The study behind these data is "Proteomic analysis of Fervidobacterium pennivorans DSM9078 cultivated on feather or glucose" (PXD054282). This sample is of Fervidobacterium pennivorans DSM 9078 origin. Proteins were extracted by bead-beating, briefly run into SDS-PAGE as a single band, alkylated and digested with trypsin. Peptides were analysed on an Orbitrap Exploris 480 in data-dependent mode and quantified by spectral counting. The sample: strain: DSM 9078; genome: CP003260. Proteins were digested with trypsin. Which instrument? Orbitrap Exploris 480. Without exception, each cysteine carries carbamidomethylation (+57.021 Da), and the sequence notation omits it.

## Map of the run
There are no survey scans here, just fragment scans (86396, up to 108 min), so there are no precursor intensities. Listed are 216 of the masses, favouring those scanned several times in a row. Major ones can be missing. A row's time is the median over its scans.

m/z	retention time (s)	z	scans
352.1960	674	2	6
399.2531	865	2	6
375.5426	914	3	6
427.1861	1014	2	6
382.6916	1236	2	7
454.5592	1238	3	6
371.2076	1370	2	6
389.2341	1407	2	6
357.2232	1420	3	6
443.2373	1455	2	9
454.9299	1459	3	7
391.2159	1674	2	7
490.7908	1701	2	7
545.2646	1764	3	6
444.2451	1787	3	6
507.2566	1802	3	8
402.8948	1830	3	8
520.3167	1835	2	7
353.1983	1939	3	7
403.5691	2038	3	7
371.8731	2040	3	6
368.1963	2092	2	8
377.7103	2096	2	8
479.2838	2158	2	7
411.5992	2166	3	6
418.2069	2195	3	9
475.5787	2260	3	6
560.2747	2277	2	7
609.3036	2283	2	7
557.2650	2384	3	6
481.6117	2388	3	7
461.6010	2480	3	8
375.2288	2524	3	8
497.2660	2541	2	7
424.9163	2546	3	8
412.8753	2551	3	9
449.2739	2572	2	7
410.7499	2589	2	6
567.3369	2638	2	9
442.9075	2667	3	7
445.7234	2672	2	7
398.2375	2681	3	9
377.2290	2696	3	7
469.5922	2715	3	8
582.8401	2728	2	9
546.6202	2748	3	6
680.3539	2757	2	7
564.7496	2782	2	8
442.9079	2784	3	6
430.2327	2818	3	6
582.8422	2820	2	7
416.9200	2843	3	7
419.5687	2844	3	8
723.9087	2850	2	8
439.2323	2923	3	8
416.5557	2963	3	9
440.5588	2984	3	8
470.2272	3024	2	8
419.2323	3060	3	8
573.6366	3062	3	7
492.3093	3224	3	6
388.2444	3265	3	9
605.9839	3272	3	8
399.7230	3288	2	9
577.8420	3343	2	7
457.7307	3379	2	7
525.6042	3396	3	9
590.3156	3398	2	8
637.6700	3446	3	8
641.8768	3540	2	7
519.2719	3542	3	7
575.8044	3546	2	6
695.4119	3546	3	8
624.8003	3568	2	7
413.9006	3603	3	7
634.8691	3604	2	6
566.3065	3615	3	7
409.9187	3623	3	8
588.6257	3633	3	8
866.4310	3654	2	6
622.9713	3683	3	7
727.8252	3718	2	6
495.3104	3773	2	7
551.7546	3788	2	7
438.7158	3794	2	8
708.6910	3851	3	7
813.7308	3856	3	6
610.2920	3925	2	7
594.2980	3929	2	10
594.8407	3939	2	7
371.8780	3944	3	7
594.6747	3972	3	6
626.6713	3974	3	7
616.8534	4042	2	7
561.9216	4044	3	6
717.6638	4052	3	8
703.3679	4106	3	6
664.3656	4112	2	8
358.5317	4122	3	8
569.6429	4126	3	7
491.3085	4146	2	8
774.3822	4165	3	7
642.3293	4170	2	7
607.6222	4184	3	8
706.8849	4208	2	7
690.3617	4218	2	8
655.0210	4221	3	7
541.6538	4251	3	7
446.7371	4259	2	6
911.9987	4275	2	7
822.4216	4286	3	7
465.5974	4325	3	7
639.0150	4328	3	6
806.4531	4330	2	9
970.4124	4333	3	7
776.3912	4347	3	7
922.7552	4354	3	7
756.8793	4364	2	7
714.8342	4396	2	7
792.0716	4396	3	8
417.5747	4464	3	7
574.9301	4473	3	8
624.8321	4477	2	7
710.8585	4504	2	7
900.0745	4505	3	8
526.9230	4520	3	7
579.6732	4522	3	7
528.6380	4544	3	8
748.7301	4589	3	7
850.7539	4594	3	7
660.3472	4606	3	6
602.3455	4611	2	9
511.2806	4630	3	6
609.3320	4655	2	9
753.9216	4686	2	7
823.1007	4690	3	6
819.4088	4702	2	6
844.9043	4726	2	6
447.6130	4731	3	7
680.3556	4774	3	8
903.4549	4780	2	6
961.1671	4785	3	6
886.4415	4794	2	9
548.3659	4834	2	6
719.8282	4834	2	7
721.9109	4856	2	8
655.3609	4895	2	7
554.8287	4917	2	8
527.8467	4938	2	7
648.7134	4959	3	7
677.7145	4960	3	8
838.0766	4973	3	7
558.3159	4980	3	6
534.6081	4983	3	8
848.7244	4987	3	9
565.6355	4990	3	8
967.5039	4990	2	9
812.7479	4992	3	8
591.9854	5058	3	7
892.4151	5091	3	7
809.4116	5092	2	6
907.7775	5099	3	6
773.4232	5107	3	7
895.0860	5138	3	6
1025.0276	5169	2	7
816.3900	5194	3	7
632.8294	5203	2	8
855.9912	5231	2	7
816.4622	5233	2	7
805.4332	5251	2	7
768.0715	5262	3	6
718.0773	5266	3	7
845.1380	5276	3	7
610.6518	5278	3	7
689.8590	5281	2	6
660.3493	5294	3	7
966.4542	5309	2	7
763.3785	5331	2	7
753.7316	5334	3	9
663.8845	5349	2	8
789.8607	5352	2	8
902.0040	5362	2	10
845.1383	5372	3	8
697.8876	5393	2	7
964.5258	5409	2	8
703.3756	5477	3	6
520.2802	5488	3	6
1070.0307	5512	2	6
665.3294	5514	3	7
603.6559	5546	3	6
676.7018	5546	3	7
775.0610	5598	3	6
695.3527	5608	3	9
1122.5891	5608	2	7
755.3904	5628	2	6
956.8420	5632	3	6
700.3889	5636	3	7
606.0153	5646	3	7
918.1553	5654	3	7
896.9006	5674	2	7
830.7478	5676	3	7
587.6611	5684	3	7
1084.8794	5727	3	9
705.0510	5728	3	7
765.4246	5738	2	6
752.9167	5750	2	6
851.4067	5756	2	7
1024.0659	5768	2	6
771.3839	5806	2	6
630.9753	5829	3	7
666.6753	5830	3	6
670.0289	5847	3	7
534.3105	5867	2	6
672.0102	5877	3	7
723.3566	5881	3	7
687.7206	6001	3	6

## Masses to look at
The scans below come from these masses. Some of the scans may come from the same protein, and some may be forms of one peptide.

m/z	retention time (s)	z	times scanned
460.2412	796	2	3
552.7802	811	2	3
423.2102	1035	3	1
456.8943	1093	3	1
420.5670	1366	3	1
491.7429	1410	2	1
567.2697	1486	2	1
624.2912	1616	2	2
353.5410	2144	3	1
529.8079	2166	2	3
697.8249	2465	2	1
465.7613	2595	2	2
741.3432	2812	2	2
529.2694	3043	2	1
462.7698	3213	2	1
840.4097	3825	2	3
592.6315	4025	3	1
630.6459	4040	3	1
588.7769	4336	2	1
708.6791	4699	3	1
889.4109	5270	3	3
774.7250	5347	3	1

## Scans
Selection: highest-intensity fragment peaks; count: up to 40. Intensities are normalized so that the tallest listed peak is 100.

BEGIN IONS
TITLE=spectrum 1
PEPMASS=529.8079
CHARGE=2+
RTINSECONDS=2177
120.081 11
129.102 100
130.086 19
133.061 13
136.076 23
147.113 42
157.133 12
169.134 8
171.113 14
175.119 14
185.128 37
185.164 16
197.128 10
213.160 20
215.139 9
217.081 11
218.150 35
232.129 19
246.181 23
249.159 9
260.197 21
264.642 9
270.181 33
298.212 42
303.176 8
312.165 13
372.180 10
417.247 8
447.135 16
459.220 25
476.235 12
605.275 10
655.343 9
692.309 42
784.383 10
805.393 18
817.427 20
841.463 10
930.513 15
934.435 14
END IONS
Putative peptide: KLEEILDAK
Estimated confidence: 99%
Lower-ranked matches: none in contention
Source protein: Protein-export membrane protein SecF (secF, H9UE73)
Explained peaks: y1-H2O (129.10), y1 (147.11), y2 (218.15), y7 (817.43), y1-NH3 (130.09), y8 (930.51), b7 (841.46)
Probable second peptide in the scan: DKNTPVELSEDDVK (3+), giving y2 (246.18), b4 (459.22), y4 (476.24), y5 (605.28), b6 (655.34), y6 (692.31), b7 (784.38), y7 (805.39), y8 (934.44)

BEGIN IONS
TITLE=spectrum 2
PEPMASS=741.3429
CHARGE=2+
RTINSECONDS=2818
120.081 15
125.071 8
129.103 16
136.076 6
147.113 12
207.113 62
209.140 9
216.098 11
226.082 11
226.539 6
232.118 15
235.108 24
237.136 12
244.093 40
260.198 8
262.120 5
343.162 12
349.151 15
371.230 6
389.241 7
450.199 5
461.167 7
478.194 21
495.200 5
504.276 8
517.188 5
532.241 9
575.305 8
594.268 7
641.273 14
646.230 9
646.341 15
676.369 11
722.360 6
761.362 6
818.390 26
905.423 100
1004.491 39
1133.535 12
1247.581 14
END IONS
Putative peptide: SFNEVSGDAADEIK
Estimated confidence: 99%
Lower-ranked matches: none in contention
Source protein: Protein-export membrane protein SecF (secF, H9UE73)
Explained peaks: y9 (905.42), a2 (207.11), int. NE (244.09), y10 (1004.49), y8 (818.39), b2 (235.11), b4 (478.19), y1-H2O (129.10), y6 (646.34), imm. F (120.08), b3 (349.15), y12 (1247.58), y11 (1133.54), int. NEV (343.16), y1 (147.11), int. NE-CO (216.10), int. NE-H2O (226.08), y5 (575.31), y2 (260.20), b4-NH3 (461.17), y3 (389.24), y3-H2O (371.23), y7 (761.36), int. FN (262.12), a4 (450.20)

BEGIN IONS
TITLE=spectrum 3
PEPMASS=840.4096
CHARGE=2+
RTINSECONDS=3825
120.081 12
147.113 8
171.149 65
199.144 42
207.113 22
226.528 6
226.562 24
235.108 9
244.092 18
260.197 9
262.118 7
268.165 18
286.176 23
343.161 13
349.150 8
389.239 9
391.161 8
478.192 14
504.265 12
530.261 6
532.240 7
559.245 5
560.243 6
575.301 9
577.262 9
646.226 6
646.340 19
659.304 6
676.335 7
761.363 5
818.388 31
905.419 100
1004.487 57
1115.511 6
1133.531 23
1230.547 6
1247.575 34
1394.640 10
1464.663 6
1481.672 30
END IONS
Compared with scan 2, the neutral mass is about 198.13 Da heavier. Recurring here: scan 2's y5, y6, y7, y8, y9, y10, y11 and y12. Moved by the same mass: that scan's b4 to 676.34 (b6 here).
Putative peptide: VVSFNEVSGDAADEIK
Estimated confidence: 99%
Lower-ranked matches: none in contention
Source protein: Protein-export membrane protein SecF (secF, H9UE73)
Explained peaks: y9 (905.42), a2 (171.15), y10 (1004.49), b2 (199.14), y12 (1247.58), y8 (818.39), y14 (1481.67), b3 (286.18), y11 (1133.53), int. SF-CO (207.11), y6 (646.34), int. NE (244.09), b3-H2O (268.17), int. SFNE (478.19), int. NEV (343.16), y4 (504.27), imm. F (120.08), y13 (1394.64), y2 (260.20), int. SF (235.11), y3 (389.24), y5 (575.30), y1 (147.11), int. FNE (391.16), int. SFN (349.15), int. FN (262.12), b6 (676.34), y12-NH3 (1230.55), b5-NH3 (530.26), b6-NH3 (659.30), y11-H2O (1115.51), y7 (761.36)

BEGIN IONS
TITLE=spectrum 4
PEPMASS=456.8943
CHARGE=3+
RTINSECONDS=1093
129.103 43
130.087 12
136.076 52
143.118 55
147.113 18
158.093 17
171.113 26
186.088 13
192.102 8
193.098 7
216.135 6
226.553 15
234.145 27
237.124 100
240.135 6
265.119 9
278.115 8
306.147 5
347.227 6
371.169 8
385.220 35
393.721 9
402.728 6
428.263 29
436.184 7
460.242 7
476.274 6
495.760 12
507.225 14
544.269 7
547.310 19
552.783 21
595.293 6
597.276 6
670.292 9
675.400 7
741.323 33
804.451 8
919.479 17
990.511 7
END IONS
Putative peptide: TYNADEKAEISK
Estimated confidence: 99%
Lower-ranked matches: none in contention
Source protein: Protein-export membrane protein SecF (secF, H9UE73)
Explained peaks: a2 (237.12), imm. Y (136.08), y1-H2O (129.10), y2 (234.15), y10++ (552.78), y5 (547.31), y1 (147.11), y8 (919.48), int. NA-CO (158.09), int. NA (186.09), y9++ (495.76), y1-NH3 (130.09), b2 (265.12), y7-H2O++ (393.72), y7 (804.45), int. YN (278.12), y6 (675.40), y10-NH3++ (544.27), y8++ (460.24), y9 (990.51), y3 (347.23), y2-H2O (216.14), y4 (476.27), y7++ (402.73)

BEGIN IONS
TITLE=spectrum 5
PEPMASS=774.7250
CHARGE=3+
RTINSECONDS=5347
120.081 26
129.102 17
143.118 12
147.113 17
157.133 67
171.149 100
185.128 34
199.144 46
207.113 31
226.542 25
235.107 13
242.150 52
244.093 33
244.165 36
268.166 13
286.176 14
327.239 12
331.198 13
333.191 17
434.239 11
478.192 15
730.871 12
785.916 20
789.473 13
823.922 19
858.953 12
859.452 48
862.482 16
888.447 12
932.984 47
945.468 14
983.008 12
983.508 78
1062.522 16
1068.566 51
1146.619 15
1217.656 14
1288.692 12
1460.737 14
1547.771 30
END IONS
Against scan 3, this peptide measures about 642.35 Da heavier. Shared peaks include that scan's b2, b3 and y1. Moved by the same mass: that scan's y4 to 1146.62 (y9 here), y5 to 1217.66 (y10 here), y6 to 1288.69 (y11 here), y8 to 1460.74 (y13 here), y9 to 1547.77 (y14 here).
Putative peptide: VVSFNEVSGDAADEIKNLTWK
Estimated confidence: 99%
Lower-ranked matches: none in contention
Source protein: Protein-export membrane protein SecF (secF, H9UE73)
Explained peaks: a2 (171.15), b2 (199.14), int. GDA (244.09), y14 (1547.77), imm. F (120.08), y15++ (823.92), y1-H2O (129.10), y2 (333.19), y1 (147.11), y19++ (1062.52), int. SFNE (478.19), y9 (1146.62), y13 (1460.74), b3 (286.18), y17++ (945.47), y10 (1217.66), b3-H2O (268.17), y13++ (730.87), y11 (1288.69), y16++ (888.45), y3 (434.24)

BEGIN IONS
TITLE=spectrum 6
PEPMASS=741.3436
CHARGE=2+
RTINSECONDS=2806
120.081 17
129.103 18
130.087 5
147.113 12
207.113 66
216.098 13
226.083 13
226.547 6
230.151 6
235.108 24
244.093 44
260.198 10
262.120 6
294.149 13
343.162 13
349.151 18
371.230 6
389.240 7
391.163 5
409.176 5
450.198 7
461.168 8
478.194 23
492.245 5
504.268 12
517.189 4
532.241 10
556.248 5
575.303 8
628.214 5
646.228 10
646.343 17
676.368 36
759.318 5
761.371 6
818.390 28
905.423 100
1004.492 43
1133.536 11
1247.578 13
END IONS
Same precursor as scan 2 and at about the same time. The peaks in common include that scan's y5, y6, y7, y8, y9, y10, y11 and y12.
Putative peptide: SFNEVSGDAADEIK
Estimated confidence: 99%
Lower-ranked matches: none in contention
Source protein: Protein-export membrane protein SecF (secF, H9UE73)
Explained peaks: y9 (905.42), a2 (207.11), int. NE (244.09), y10 (1004.49), y8 (818.39), b2 (235.11), b4 (478.19), y1-H2O (129.10), b3 (349.15), imm. F (120.08), y6 (646.34), y12 (1247.58), int. NE-H2O (226.08), int. NE-CO (216.10), int. NEV (343.16), y4 (504.27), y1 (147.11), y11 (1133.54), y2 (260.20), b4-NH3 (461.17), y5 (575.30), y3 (389.24), a4 (450.20), int. FN (262.12), y3-H2O (371.23), y7 (761.37), y1-NH3 (130.09), int. FNE (391.16)

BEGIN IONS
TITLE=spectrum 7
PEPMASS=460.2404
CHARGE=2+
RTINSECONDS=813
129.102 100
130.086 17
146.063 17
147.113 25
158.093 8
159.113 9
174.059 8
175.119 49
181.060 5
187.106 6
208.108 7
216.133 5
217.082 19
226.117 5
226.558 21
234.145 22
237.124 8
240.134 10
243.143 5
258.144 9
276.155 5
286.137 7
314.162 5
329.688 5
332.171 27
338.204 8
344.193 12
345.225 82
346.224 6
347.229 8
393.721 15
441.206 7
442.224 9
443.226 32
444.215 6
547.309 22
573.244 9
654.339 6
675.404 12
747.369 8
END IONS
Compared with scan 4, this peptide measures about 449.19 Da lighter. Shared peaks include scan 4's y1, y2, y3, y5 and y6.
Putative peptide: DEKAEISK
Estimated confidence: 99%
Lower-ranked matches: none in contention
Source protein: Protein-export membrane protein SecF (secF, H9UE73)
Explained peaks: y1-H2O (129.10), y1 (147.11), y2 (234.15), y5 (547.31), a2 (217.08), y1-NH3 (130.09), y7-H2O++ (393.72), y6 (675.40), y6++ (338.20), y3 (347.23), y2-H2O (216.13)

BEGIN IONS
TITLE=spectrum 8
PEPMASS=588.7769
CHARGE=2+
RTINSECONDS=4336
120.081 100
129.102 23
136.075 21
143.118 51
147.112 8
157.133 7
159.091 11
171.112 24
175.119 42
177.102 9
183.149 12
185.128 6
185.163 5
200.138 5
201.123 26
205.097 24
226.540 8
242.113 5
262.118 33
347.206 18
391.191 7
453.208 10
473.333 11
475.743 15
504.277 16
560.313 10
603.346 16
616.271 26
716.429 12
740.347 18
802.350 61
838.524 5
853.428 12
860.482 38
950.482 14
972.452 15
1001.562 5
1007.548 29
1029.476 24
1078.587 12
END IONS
Putative peptide: FGGIWYYDR
Estimated confidence: 99%
Lower-ranked matches: none in contention
Source protein: DUF3187 family protein (Ferpe_0293, H9UA91)
Explained peaks: imm. F (120.08), y5 (802.35), y1 (175.12), b3 (262.12), y4 (616.27), y8 (1029.48), b2 (205.10), imm. Y (136.08), y7 (972.45), imm. W (159.09), y3 (453.21), a2 (177.10)
Probable second peptide in the scan: VAFGSLVLSER (2+), giving b2 (171.11), y3 (391.19), y4 (504.28), y5 (603.35), y6 (716.43), y8 (860.48), y9 (1007.55), y10 (1078.59)

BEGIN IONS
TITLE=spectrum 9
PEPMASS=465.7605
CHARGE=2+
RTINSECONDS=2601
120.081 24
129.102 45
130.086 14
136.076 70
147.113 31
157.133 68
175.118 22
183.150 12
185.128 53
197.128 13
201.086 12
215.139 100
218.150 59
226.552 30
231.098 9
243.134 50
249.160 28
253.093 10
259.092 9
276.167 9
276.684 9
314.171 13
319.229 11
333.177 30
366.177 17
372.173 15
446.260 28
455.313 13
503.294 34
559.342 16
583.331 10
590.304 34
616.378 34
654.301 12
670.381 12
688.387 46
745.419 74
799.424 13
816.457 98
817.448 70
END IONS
Putative peptide: LEEILDAK
Estimated confidence: 99%
Lower-ranked matches: none in contention
Source protein: Protein-export membrane protein SecF (secF, H9UE73)
Explained peaks: a2 (215.14), y2 (218.15), b2 (243.13), y6 (688.39), y1-H2O (129.10), y1 (147.11), y3 (333.18), y4 (446.26), y5 (559.34), b3 (372.17), y1-NH3 (130.09), y7-H2O (799.42), y6-H2O (670.38)
Probable second peptide in the scan: IAEINLTR (2+), giving y1 (175.12), b2 (185.13), y2 (276.17), b3 (314.17), y4 (503.29), y5 (616.38), y6 (745.42), y7 (816.46)

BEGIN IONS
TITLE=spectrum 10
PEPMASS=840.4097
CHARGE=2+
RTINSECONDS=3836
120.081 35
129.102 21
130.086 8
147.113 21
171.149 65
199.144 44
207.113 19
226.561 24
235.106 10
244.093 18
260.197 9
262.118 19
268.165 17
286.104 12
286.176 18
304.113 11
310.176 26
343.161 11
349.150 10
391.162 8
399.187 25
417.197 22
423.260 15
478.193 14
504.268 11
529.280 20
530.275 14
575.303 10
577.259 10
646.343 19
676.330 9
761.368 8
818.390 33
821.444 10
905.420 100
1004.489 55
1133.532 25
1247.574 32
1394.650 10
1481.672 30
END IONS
The same precursor as scan 3 and at about the same time. Shared peaks include that scan's y7, y8, y9, y10, y11, y12, y13 and y14.
Putative peptide: VVSFNEVSGDAADEIK
Estimated confidence: 99%
Lower-ranked matches: none in contention
Source protein: Protein-export membrane protein SecF (secF, H9UE73)
Explained peaks: y9 (905.42), a2 (171.15), y10 (1004.49), b2 (199.14), imm. F (120.08), y8 (818.39), y12 (1247.57), y14 (1481.67), y11 (1133.53), y1 (147.11), y1-H2O (129.10), b5-H2O (529.28), int. FN (262.12), int. SF-CO (207.11), y6 (646.34), b3 (286.18), int. NE (244.09), b3-H2O (268.17), int. SFNE (478.19), y4 (504.27), int. NEV (343.16), y13 (1394.65), y5 (575.30), int. SF (235.11), int. SFN (349.15), b6 (676.33), y2 (260.20), y1-NH3 (130.09), int. FNE (391.16), y7 (761.37)

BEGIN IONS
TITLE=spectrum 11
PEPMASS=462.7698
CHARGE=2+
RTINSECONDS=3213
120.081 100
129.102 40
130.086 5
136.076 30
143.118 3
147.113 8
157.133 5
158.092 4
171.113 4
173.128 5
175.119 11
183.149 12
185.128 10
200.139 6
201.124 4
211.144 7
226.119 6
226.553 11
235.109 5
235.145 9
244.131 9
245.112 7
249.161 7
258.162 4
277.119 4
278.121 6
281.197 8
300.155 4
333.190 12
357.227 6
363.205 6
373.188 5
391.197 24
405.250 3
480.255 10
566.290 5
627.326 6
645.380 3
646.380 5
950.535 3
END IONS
Putative peptide: no confident match

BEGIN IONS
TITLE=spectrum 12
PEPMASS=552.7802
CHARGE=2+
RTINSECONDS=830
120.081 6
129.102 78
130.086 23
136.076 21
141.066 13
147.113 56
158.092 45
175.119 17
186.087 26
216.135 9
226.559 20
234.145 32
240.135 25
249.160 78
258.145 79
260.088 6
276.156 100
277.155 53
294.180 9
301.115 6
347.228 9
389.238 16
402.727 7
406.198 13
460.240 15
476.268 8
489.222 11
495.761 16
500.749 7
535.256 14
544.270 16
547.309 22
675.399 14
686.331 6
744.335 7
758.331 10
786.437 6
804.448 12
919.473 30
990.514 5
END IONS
Relative to scan 7, the neutral mass is about 185.08 Da heavier. The peaks in common include scan 7's y1, y2, y3, y5 and y6.
Putative peptide: NADEKAEISK
Estimated confidence: 99%
Lower-ranked matches: none in contention
Source protein: Protein-export membrane protein SecF (secF, H9UE73)
Explained peaks: y1-H2O (129.10), y1 (147.11), a2 (158.09), y2 (234.15), y8 (919.47), b2 (186.09), y1-NH3 (130.09), y5 (547.31), parent-NH3++ (544.27), y9++ (495.76), y8++ (460.24), y6 (675.40), y7 (804.45), b7 (758.33), y3 (347.23), y2-H2O (216.14), y4 (476.27), y7++ (402.73), b3 (301.12), y7-H2O (786.44), y9 (990.51)

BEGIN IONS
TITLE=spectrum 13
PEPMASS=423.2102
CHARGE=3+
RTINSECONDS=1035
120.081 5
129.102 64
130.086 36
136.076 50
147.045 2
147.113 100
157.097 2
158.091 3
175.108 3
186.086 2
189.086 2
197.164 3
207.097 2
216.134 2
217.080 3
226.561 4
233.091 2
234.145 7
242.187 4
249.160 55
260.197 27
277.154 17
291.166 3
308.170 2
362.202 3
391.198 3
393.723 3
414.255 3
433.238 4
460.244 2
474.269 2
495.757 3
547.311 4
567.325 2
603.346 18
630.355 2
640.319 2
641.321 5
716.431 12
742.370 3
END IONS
Compared with scan 4, this peptide measures about 101.05 Da lighter. Recurring here: that scan's y1, y2, y5, y8++ and y9++.
Putative peptide: YNADEKAEISK
Estimated confidence: 99%
Lower-ranked matches: none in contention
Source protein: Protein-export membrane protein SecF (secF, H9UE73)
Explained peaks: y1 (147.11), y1-H2O (129.10), imm. Y (136.08), y1-NH3 (130.09), y2 (234.15), y5 (547.31), int. NA-CO (158.09), y7-H2O++ (393.72), y9++ (495.76), y2-H2O (216.13), int. NA (186.09), y8++ (460.24)

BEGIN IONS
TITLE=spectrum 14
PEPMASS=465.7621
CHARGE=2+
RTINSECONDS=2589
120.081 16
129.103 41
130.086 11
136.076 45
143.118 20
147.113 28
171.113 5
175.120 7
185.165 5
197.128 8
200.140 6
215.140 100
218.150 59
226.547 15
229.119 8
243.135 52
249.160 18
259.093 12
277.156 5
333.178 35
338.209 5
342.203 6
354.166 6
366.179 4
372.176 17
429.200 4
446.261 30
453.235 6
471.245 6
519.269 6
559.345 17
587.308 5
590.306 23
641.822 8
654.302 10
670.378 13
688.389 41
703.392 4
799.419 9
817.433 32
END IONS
The same precursor as scan 9 and at about the same time. Recurring here: scan 9's b2, b3, y1, y2, y3, y4, y5 and y6.
Putative peptide: LEEILDAK
Estimated confidence: 99%
Lower-ranked matches: none in contention
Source protein: Protein-export membrane protein SecF (secF, H9UE73)
Explained peaks: a2 (215.14), y2 (218.15), b2 (243.14), y6 (688.39), y1-H2O (129.10), y3 (333.18), y7 (817.43), y4 (446.26), y1 (147.11), b3 (372.18), y5 (559.35), y6-H2O (670.38), int. EE (259.09), y1-NH3 (130.09), y7-H2O (799.42), int. LD (229.12), int. ILD (342.20), b3-H2O (354.17), y2-H2O (200.14), int. EILD (471.25)

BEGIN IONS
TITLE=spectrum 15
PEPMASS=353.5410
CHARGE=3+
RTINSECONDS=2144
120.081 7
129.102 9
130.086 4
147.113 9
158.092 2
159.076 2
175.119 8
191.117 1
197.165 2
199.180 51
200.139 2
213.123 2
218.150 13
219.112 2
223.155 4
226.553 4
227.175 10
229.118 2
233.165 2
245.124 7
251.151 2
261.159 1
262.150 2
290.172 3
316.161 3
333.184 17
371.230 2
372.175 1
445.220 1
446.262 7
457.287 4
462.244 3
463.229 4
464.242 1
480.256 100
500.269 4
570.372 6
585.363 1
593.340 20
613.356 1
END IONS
Against scan 14, the neutral mass is about 128.09 Da heavier. Shared peaks include that scan's y1, y2 and y4. Shifted by that mass: that scan's b2 to 371.23 (b3 here), b3 to 500.27 (b4 here).
Putative peptide: KLEEILDAK
Estimated confidence: 90%
Lower-ranked matches: none in contention
Source protein: Protein-export membrane protein SecF (secF, H9UE73)
Explained peaks: y2 (218.15), y1-H2O (129.10), y1 (147.11), y4 (446.26), y1-NH3 (130.09), b4 (500.27), b3 (371.23), y2-H2O (200.14), b5 (613.36), a5 (585.36)

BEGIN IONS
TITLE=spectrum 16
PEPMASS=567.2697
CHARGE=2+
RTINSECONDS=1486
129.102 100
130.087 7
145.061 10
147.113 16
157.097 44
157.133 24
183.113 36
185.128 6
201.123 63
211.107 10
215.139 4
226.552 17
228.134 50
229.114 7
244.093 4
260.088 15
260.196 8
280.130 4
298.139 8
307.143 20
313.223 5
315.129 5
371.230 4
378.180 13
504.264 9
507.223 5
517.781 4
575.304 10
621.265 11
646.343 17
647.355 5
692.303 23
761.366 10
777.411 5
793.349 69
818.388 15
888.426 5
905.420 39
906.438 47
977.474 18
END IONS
Against scan 2, this peptide measures about 348.15 Da lighter. The peaks in common include scan 2's y1, y2, y5, y6, y7, y8 and y9.
Putative peptide: EVSGDAADEIK
Estimated confidence: 99%
Lower-ranked matches: none in contention
Source protein: Protein-export membrane protein SecF (secF, H9UE73)
Explained peaks: y1-H2O (129.10), a2 (201.12), y9 (905.42), y6 (646.34), y1 (147.11), int. SGD (260.09), y8 (818.39), y7 (761.37), y5 (575.30), b2-H2O (211.11), y4 (504.26), b3-H2O (298.14), y2 (260.20), y1-NH3 (130.09), int. GDAA (315.13), int. GDA (244.09), y3-H2O (371.23)

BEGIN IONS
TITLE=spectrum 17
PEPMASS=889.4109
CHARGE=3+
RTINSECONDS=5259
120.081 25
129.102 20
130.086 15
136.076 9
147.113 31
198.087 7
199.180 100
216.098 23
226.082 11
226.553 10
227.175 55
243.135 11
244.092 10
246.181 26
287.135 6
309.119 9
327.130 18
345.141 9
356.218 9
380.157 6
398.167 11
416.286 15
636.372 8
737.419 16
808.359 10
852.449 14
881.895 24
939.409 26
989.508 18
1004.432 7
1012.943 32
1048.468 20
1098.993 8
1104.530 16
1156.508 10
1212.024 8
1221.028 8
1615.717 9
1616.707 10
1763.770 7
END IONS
Putative peptide: no confident match

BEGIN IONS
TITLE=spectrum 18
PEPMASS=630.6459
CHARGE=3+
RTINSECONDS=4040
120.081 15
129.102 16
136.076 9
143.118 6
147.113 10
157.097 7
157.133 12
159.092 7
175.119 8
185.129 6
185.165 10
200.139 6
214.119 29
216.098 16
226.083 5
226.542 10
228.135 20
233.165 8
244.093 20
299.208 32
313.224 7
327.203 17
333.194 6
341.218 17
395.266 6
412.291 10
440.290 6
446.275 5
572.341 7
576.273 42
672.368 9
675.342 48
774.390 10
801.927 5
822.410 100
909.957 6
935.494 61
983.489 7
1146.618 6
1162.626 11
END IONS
Against scan 5, the neutral mass is about 432.24 Da lighter. Recurring here: scan 5's y1, y2 and y9.
Putative peptide: NEVSGDAADEIKNLTWK
Estimated confidence: 90%
Lower-ranked matches: none in contention
Source protein: Protein-export membrane protein SecF (secF, H9UE73)
Explained peaks: b2 (244.09), a2 (216.10), y1-H2O (129.10), y14++ (774.39), y1 (147.11), imm. W (159.09), y2 (333.19), y9 (1146.62), b2-H2O (226.08)

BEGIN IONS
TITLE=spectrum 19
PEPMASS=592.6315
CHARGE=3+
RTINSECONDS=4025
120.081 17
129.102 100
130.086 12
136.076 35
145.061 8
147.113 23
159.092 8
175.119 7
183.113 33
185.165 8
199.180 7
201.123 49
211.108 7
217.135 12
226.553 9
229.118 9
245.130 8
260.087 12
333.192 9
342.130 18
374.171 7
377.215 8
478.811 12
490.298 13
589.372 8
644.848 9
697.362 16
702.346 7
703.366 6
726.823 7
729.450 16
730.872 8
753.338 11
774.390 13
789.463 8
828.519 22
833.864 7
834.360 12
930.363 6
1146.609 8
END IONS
Relative to scan 18, this peptide measures about 114.04 Da lighter. Shared peaks include scan 18's y1, y2, y9 and y14++.
Putative peptide: EVSGDAADEIKNLTWK
Estimated confidence: 90%
Lower-ranked matches: none in contention
Source protein: Protein-export membrane protein SecF (secF, H9UE73)
Explained peaks: y1-H2O (129.10), a2 (201.12), y1 (147.11), y14++ (774.39), y1-NH3 (130.09), int. SGD (260.09), y2 (333.19), b2 (229.12), y11++ (644.85), y6 (789.46), imm. W (159.09), y9 (1146.61), y13++ (730.87), b2-H2O (211.11)

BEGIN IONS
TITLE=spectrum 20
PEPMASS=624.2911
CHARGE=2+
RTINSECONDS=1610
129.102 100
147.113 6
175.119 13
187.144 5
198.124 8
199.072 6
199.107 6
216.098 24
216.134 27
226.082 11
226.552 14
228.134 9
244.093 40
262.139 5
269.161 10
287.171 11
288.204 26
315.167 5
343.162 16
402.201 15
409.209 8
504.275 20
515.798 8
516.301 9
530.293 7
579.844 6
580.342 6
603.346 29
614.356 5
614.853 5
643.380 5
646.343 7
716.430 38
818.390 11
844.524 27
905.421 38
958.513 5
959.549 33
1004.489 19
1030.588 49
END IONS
Compared with scan 16, the neutral mass is about 114.04 Da heavier. Recurring here: scan 16's y1, y6, y8 and y9.
Putative peptide: NEVSGDAADEIK
Estimated confidence: 99%
Lower-ranked matches: none in contention
Source protein: Protein-export membrane protein SecF (secF, H9UE73)
Explained peaks: y1-H2O (129.10), b2 (244.09), y9 (905.42), a2 (216.10), y10 (1004.49), b3 (343.16), b2-H2O (226.08), y8 (818.39), y6 (646.34), y1 (147.11), a3 (315.17)

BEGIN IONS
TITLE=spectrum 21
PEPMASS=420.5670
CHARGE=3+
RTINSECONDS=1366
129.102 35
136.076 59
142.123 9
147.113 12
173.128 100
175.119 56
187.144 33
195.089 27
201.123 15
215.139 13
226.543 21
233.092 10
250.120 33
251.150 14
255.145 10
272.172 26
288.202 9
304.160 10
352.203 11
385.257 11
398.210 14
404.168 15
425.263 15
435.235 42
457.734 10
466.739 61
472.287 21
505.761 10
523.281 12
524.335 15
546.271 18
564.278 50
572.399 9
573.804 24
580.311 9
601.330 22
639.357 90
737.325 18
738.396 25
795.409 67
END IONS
Putative peptide: ITLHGHESPLR
Estimated confidence: 99%
Lower-ranked matches: none in contention
Source protein: DUF3187 family protein (Ferpe_0293, H9UA91)
Explained peaks: y7 (795.41), y8++ (466.74), y1 (175.12), a2 (187.14), y6 (738.40), y10++ (573.80), y5 (601.33), y4 (472.29), y7++ (398.21), b2 (215.14), y9++ (523.28), y3 (385.26), y8-H2O++ (457.73), y2 (288.20)

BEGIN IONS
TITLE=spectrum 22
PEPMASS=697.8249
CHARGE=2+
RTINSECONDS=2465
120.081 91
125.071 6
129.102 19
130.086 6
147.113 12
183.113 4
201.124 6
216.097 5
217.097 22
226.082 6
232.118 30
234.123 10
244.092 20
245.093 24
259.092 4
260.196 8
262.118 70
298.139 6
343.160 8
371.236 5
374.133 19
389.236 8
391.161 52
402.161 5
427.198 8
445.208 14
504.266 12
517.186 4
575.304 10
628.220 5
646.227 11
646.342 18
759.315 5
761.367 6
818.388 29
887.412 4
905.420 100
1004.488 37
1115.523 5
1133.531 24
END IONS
Compared with scan 2, the neutral mass is about 87.04 Da lighter. The peaks in common include scan 2's y3, y5, y6, y7, y8, y9, y10 and y11. Moved by the same mass: that scan's b3 to 262.12 (b2 here), b4 to 391.16 (b3 here).
Putative peptide: FNEVSGDAADEIK
Estimated confidence: 99%
Lower-ranked matches: none in contention
Source protein: Protein-export membrane protein SecF (secF, H9UE73)
Explained peaks: y9 (905.42), imm. F (120.08), b2 (262.12), b3 (391.16), y10 (1004.49), y8 (818.39), b2-NH3 (245.09), y11 (1133.53), int. NE (244.09), b3-NH3 (374.13), y1-H2O (129.10), y6 (646.34), y1 (147.11), y4 (504.27), a2 (234.12), y5 (575.30), int. NEV (343.16), y3 (389.24), y2 (260.20), y1-NH3 (130.09), y7 (761.37), int. NE-H2O (226.08), y11-H2O (1115.52), int. NE-CO (216.10), y9-H2O (887.41)

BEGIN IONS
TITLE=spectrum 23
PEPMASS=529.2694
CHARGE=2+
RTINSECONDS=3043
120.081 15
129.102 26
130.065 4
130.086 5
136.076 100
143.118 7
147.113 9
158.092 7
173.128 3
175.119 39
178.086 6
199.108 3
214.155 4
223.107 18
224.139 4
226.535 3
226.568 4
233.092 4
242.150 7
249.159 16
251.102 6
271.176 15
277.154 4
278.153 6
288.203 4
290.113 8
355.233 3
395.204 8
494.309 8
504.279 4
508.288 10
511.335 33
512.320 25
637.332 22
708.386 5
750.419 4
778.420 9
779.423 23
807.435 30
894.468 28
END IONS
Putative peptide: YSGIEIGYR
Estimated confidence: 99%
Lower-ranked matches: none in contention
Source protein: DUF3187 family protein (Ferpe_0293, H9UA91)
Explained peaks: imm. Y (136.08), y1 (175.12), y7 (807.44), y8 (894.47), y5 (637.33), a2 (223.11), y4 (508.29), b3-H2O (290.11), y3 (395.20), y1-NH3 (158.09), b2 (251.10), y6 (750.42), b2-H2O (233.09)

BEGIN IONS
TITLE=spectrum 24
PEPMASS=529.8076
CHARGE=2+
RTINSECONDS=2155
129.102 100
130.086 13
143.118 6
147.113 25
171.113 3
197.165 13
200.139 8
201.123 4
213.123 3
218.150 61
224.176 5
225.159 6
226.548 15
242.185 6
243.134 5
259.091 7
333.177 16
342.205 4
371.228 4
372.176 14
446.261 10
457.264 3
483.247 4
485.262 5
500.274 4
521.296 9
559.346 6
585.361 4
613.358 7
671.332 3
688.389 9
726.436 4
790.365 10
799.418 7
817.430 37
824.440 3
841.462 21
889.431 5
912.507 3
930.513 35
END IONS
The same neutral mass as scan 15, in a different charge state and at about the same time. Shared peaks include that scan's b3, b4, b5, y1, y2 and y4.
Putative peptide: KLEEILDAK
Estimated confidence: 99%
Lower-ranked matches: none in contention
Source protein: Protein-export membrane protein SecF (secF, H9UE73)
Explained peaks: y1-H2O (129.10), y2 (218.15), y7 (817.43), y8 (930.51), y1 (147.11), b7 (841.46), y3 (333.18), int. LEE (372.18), y1-NH3 (130.09), y4 (446.26), parent-NH3++ (521.30), y6 (688.39), y2-H2O (200.14), int. EE (259.09), y7-H2O (799.42), b5 (613.36), y5 (559.35), b2-NH3 (225.16), b2 (242.19), int. LE (243.13), int. LEEI (485.26), b2-H2O (224.18), int. ILD (342.21), b6 (726.44), a5 (585.36), b3 (371.23), b4-NH3 (483.25), b4 (500.27), y2-NH3 (201.12), b8 (912.51), b7-NH3 (824.44)

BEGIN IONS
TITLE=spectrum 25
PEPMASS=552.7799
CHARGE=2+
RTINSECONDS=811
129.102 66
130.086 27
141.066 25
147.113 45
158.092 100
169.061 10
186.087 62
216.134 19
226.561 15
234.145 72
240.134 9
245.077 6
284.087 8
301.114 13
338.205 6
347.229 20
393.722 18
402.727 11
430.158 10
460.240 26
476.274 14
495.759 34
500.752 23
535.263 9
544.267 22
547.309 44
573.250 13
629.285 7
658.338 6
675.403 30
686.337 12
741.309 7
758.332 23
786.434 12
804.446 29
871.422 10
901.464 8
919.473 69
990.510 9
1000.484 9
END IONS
Same precursor as scan 12 and at about the same time. Shared peaks include that scan's y5, y6, y7, y7++, y8, y8++, y9 and y9++.
Putative peptide: NADEKAEISK
Estimated confidence: 99%
Lower-ranked matches: none in contention
Source protein: Protein-export membrane protein SecF (secF, H9UE73)
Explained peaks: a2 (158.09), y2 (234.15), y8 (919.47), y1-H2O (129.10), b2 (186.09), y1 (147.11), y5 (547.31), y9++ (495.76), y6 (675.40), y7 (804.45), y1-NH3 (130.09), y8++ (460.24), b7 (758.33), parent-NH3++ (544.27), y3 (347.23), y2-H2O (216.13), y7-H2O++ (393.72), y4 (476.27), b3 (301.11), y7-H2O (786.43), y7++ (402.73), b8 (871.42), b2-NH3 (169.06), b4 (430.16), y9 (990.51), b3-NH3 (284.09), y8-H2O (901.46), b7-NH3 (741.31), b6 (629.29), int. DE (245.08), y6++ (338.21)

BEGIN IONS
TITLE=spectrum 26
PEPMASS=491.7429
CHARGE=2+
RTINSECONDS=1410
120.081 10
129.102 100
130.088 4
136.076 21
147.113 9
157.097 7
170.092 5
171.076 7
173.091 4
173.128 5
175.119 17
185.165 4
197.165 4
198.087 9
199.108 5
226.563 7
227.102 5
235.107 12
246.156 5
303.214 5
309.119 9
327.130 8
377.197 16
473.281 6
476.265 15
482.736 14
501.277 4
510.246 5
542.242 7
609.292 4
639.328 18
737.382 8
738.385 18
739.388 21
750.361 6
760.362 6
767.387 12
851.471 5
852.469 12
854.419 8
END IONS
Putative peptide: QSQYVMAR
Estimated confidence: 99%
Lower-ranked matches: none in contention
Source protein: DUF3187 family protein (Ferpe_0293, H9UA91)
Explained peaks: imm. Y (136.08), y5 (639.33), y1 (175.12), y3 (377.20), y4 (476.27), parent-H2O++ (482.74), y6 (767.39), b2-H2O (198.09), y7 (854.42), b3-NH3 (327.13), y6-NH3 (750.36), y2 (246.16)

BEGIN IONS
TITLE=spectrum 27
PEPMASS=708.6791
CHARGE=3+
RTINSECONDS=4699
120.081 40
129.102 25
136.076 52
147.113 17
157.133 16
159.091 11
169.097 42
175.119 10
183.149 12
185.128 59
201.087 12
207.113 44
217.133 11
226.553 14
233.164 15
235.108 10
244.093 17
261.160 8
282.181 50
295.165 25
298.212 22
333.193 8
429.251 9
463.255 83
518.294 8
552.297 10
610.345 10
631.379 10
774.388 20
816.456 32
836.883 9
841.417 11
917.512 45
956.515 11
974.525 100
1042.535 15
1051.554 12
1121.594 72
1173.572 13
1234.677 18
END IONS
Against scan 18, this peptide measures about 234.10 Da heavier. The peaks in common include that scan's y1, y2 and y14++.
Putative peptide: SFNEVSGDAADEIKNLTWK
Estimated confidence: 60%
Lower-ranked matches: none in contention
Source protein: Protein-export membrane protein SecF (secF, H9UE73), if the peptide is right
Explained peaks: a2 (207.11), imm. F (120.08), y1-H2O (129.10), y14++ (774.39), y1 (147.11), imm. W (159.09), b2 (235.11), b16-H2O++ (836.88), y2 (333.19)

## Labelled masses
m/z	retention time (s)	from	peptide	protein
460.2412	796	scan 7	DEKAEISK	secF
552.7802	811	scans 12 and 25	NADEKAEISK	secF
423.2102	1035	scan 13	YNADEKAEISK	secF
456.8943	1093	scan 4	TYNADEKAEISK	secF
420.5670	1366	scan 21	ITLHGHESPLR	DUF3187 family protein (H9UA91)
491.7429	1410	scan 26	QSQYVMAR	DUF3187 family protein (H9UA91)
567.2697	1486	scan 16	EVSGDAADEIK	secF
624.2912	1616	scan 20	NEVSGDAADEIK	secF
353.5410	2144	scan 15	KLEEILDAK	secF
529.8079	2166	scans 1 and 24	KLEEILDAK	secF
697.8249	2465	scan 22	FNEVSGDAADEIK	secF
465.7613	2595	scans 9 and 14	LEEILDAK	secF
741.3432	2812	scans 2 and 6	SFNEVSGDAADEIK	secF
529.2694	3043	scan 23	YSGIEIGYR	DUF3187 family protein (H9UA91)
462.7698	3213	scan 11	unknown	-
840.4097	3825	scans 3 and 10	VVSFNEVSGDAADEIK	secF
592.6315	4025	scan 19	EVSGDAADEIKNLTWK	secF
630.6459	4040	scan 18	NEVSGDAADEIKNLTWK	secF
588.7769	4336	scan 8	FGGIWYYDR	DUF3187 family protein (H9UA91)
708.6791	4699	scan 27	SFNEVSGDAADEIKNLTWK (uncertain)	secF, if the peptide is right
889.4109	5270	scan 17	unknown	-
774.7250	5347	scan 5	VVSFNEVSGDAADEIKNLTWK	secF

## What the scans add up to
- Scans 1, 2, 3, 4, 5, 6, 7, 9, 10, 12, 13, 14, 15, 16, 18, 19, 20, 22, 24 and 25: 14 peptides of Protein-export membrane protein SecF (secF, H9UE73). These scans cover residues 102-143 of its 298 residues. Scan 27 may belong here too.
- Scans 8, 21, 23 and 26: 4 peptides of DUF3187 family protein (Ferpe_0293, H9UA91). These scans cover residues 202-238 of its 282 residues.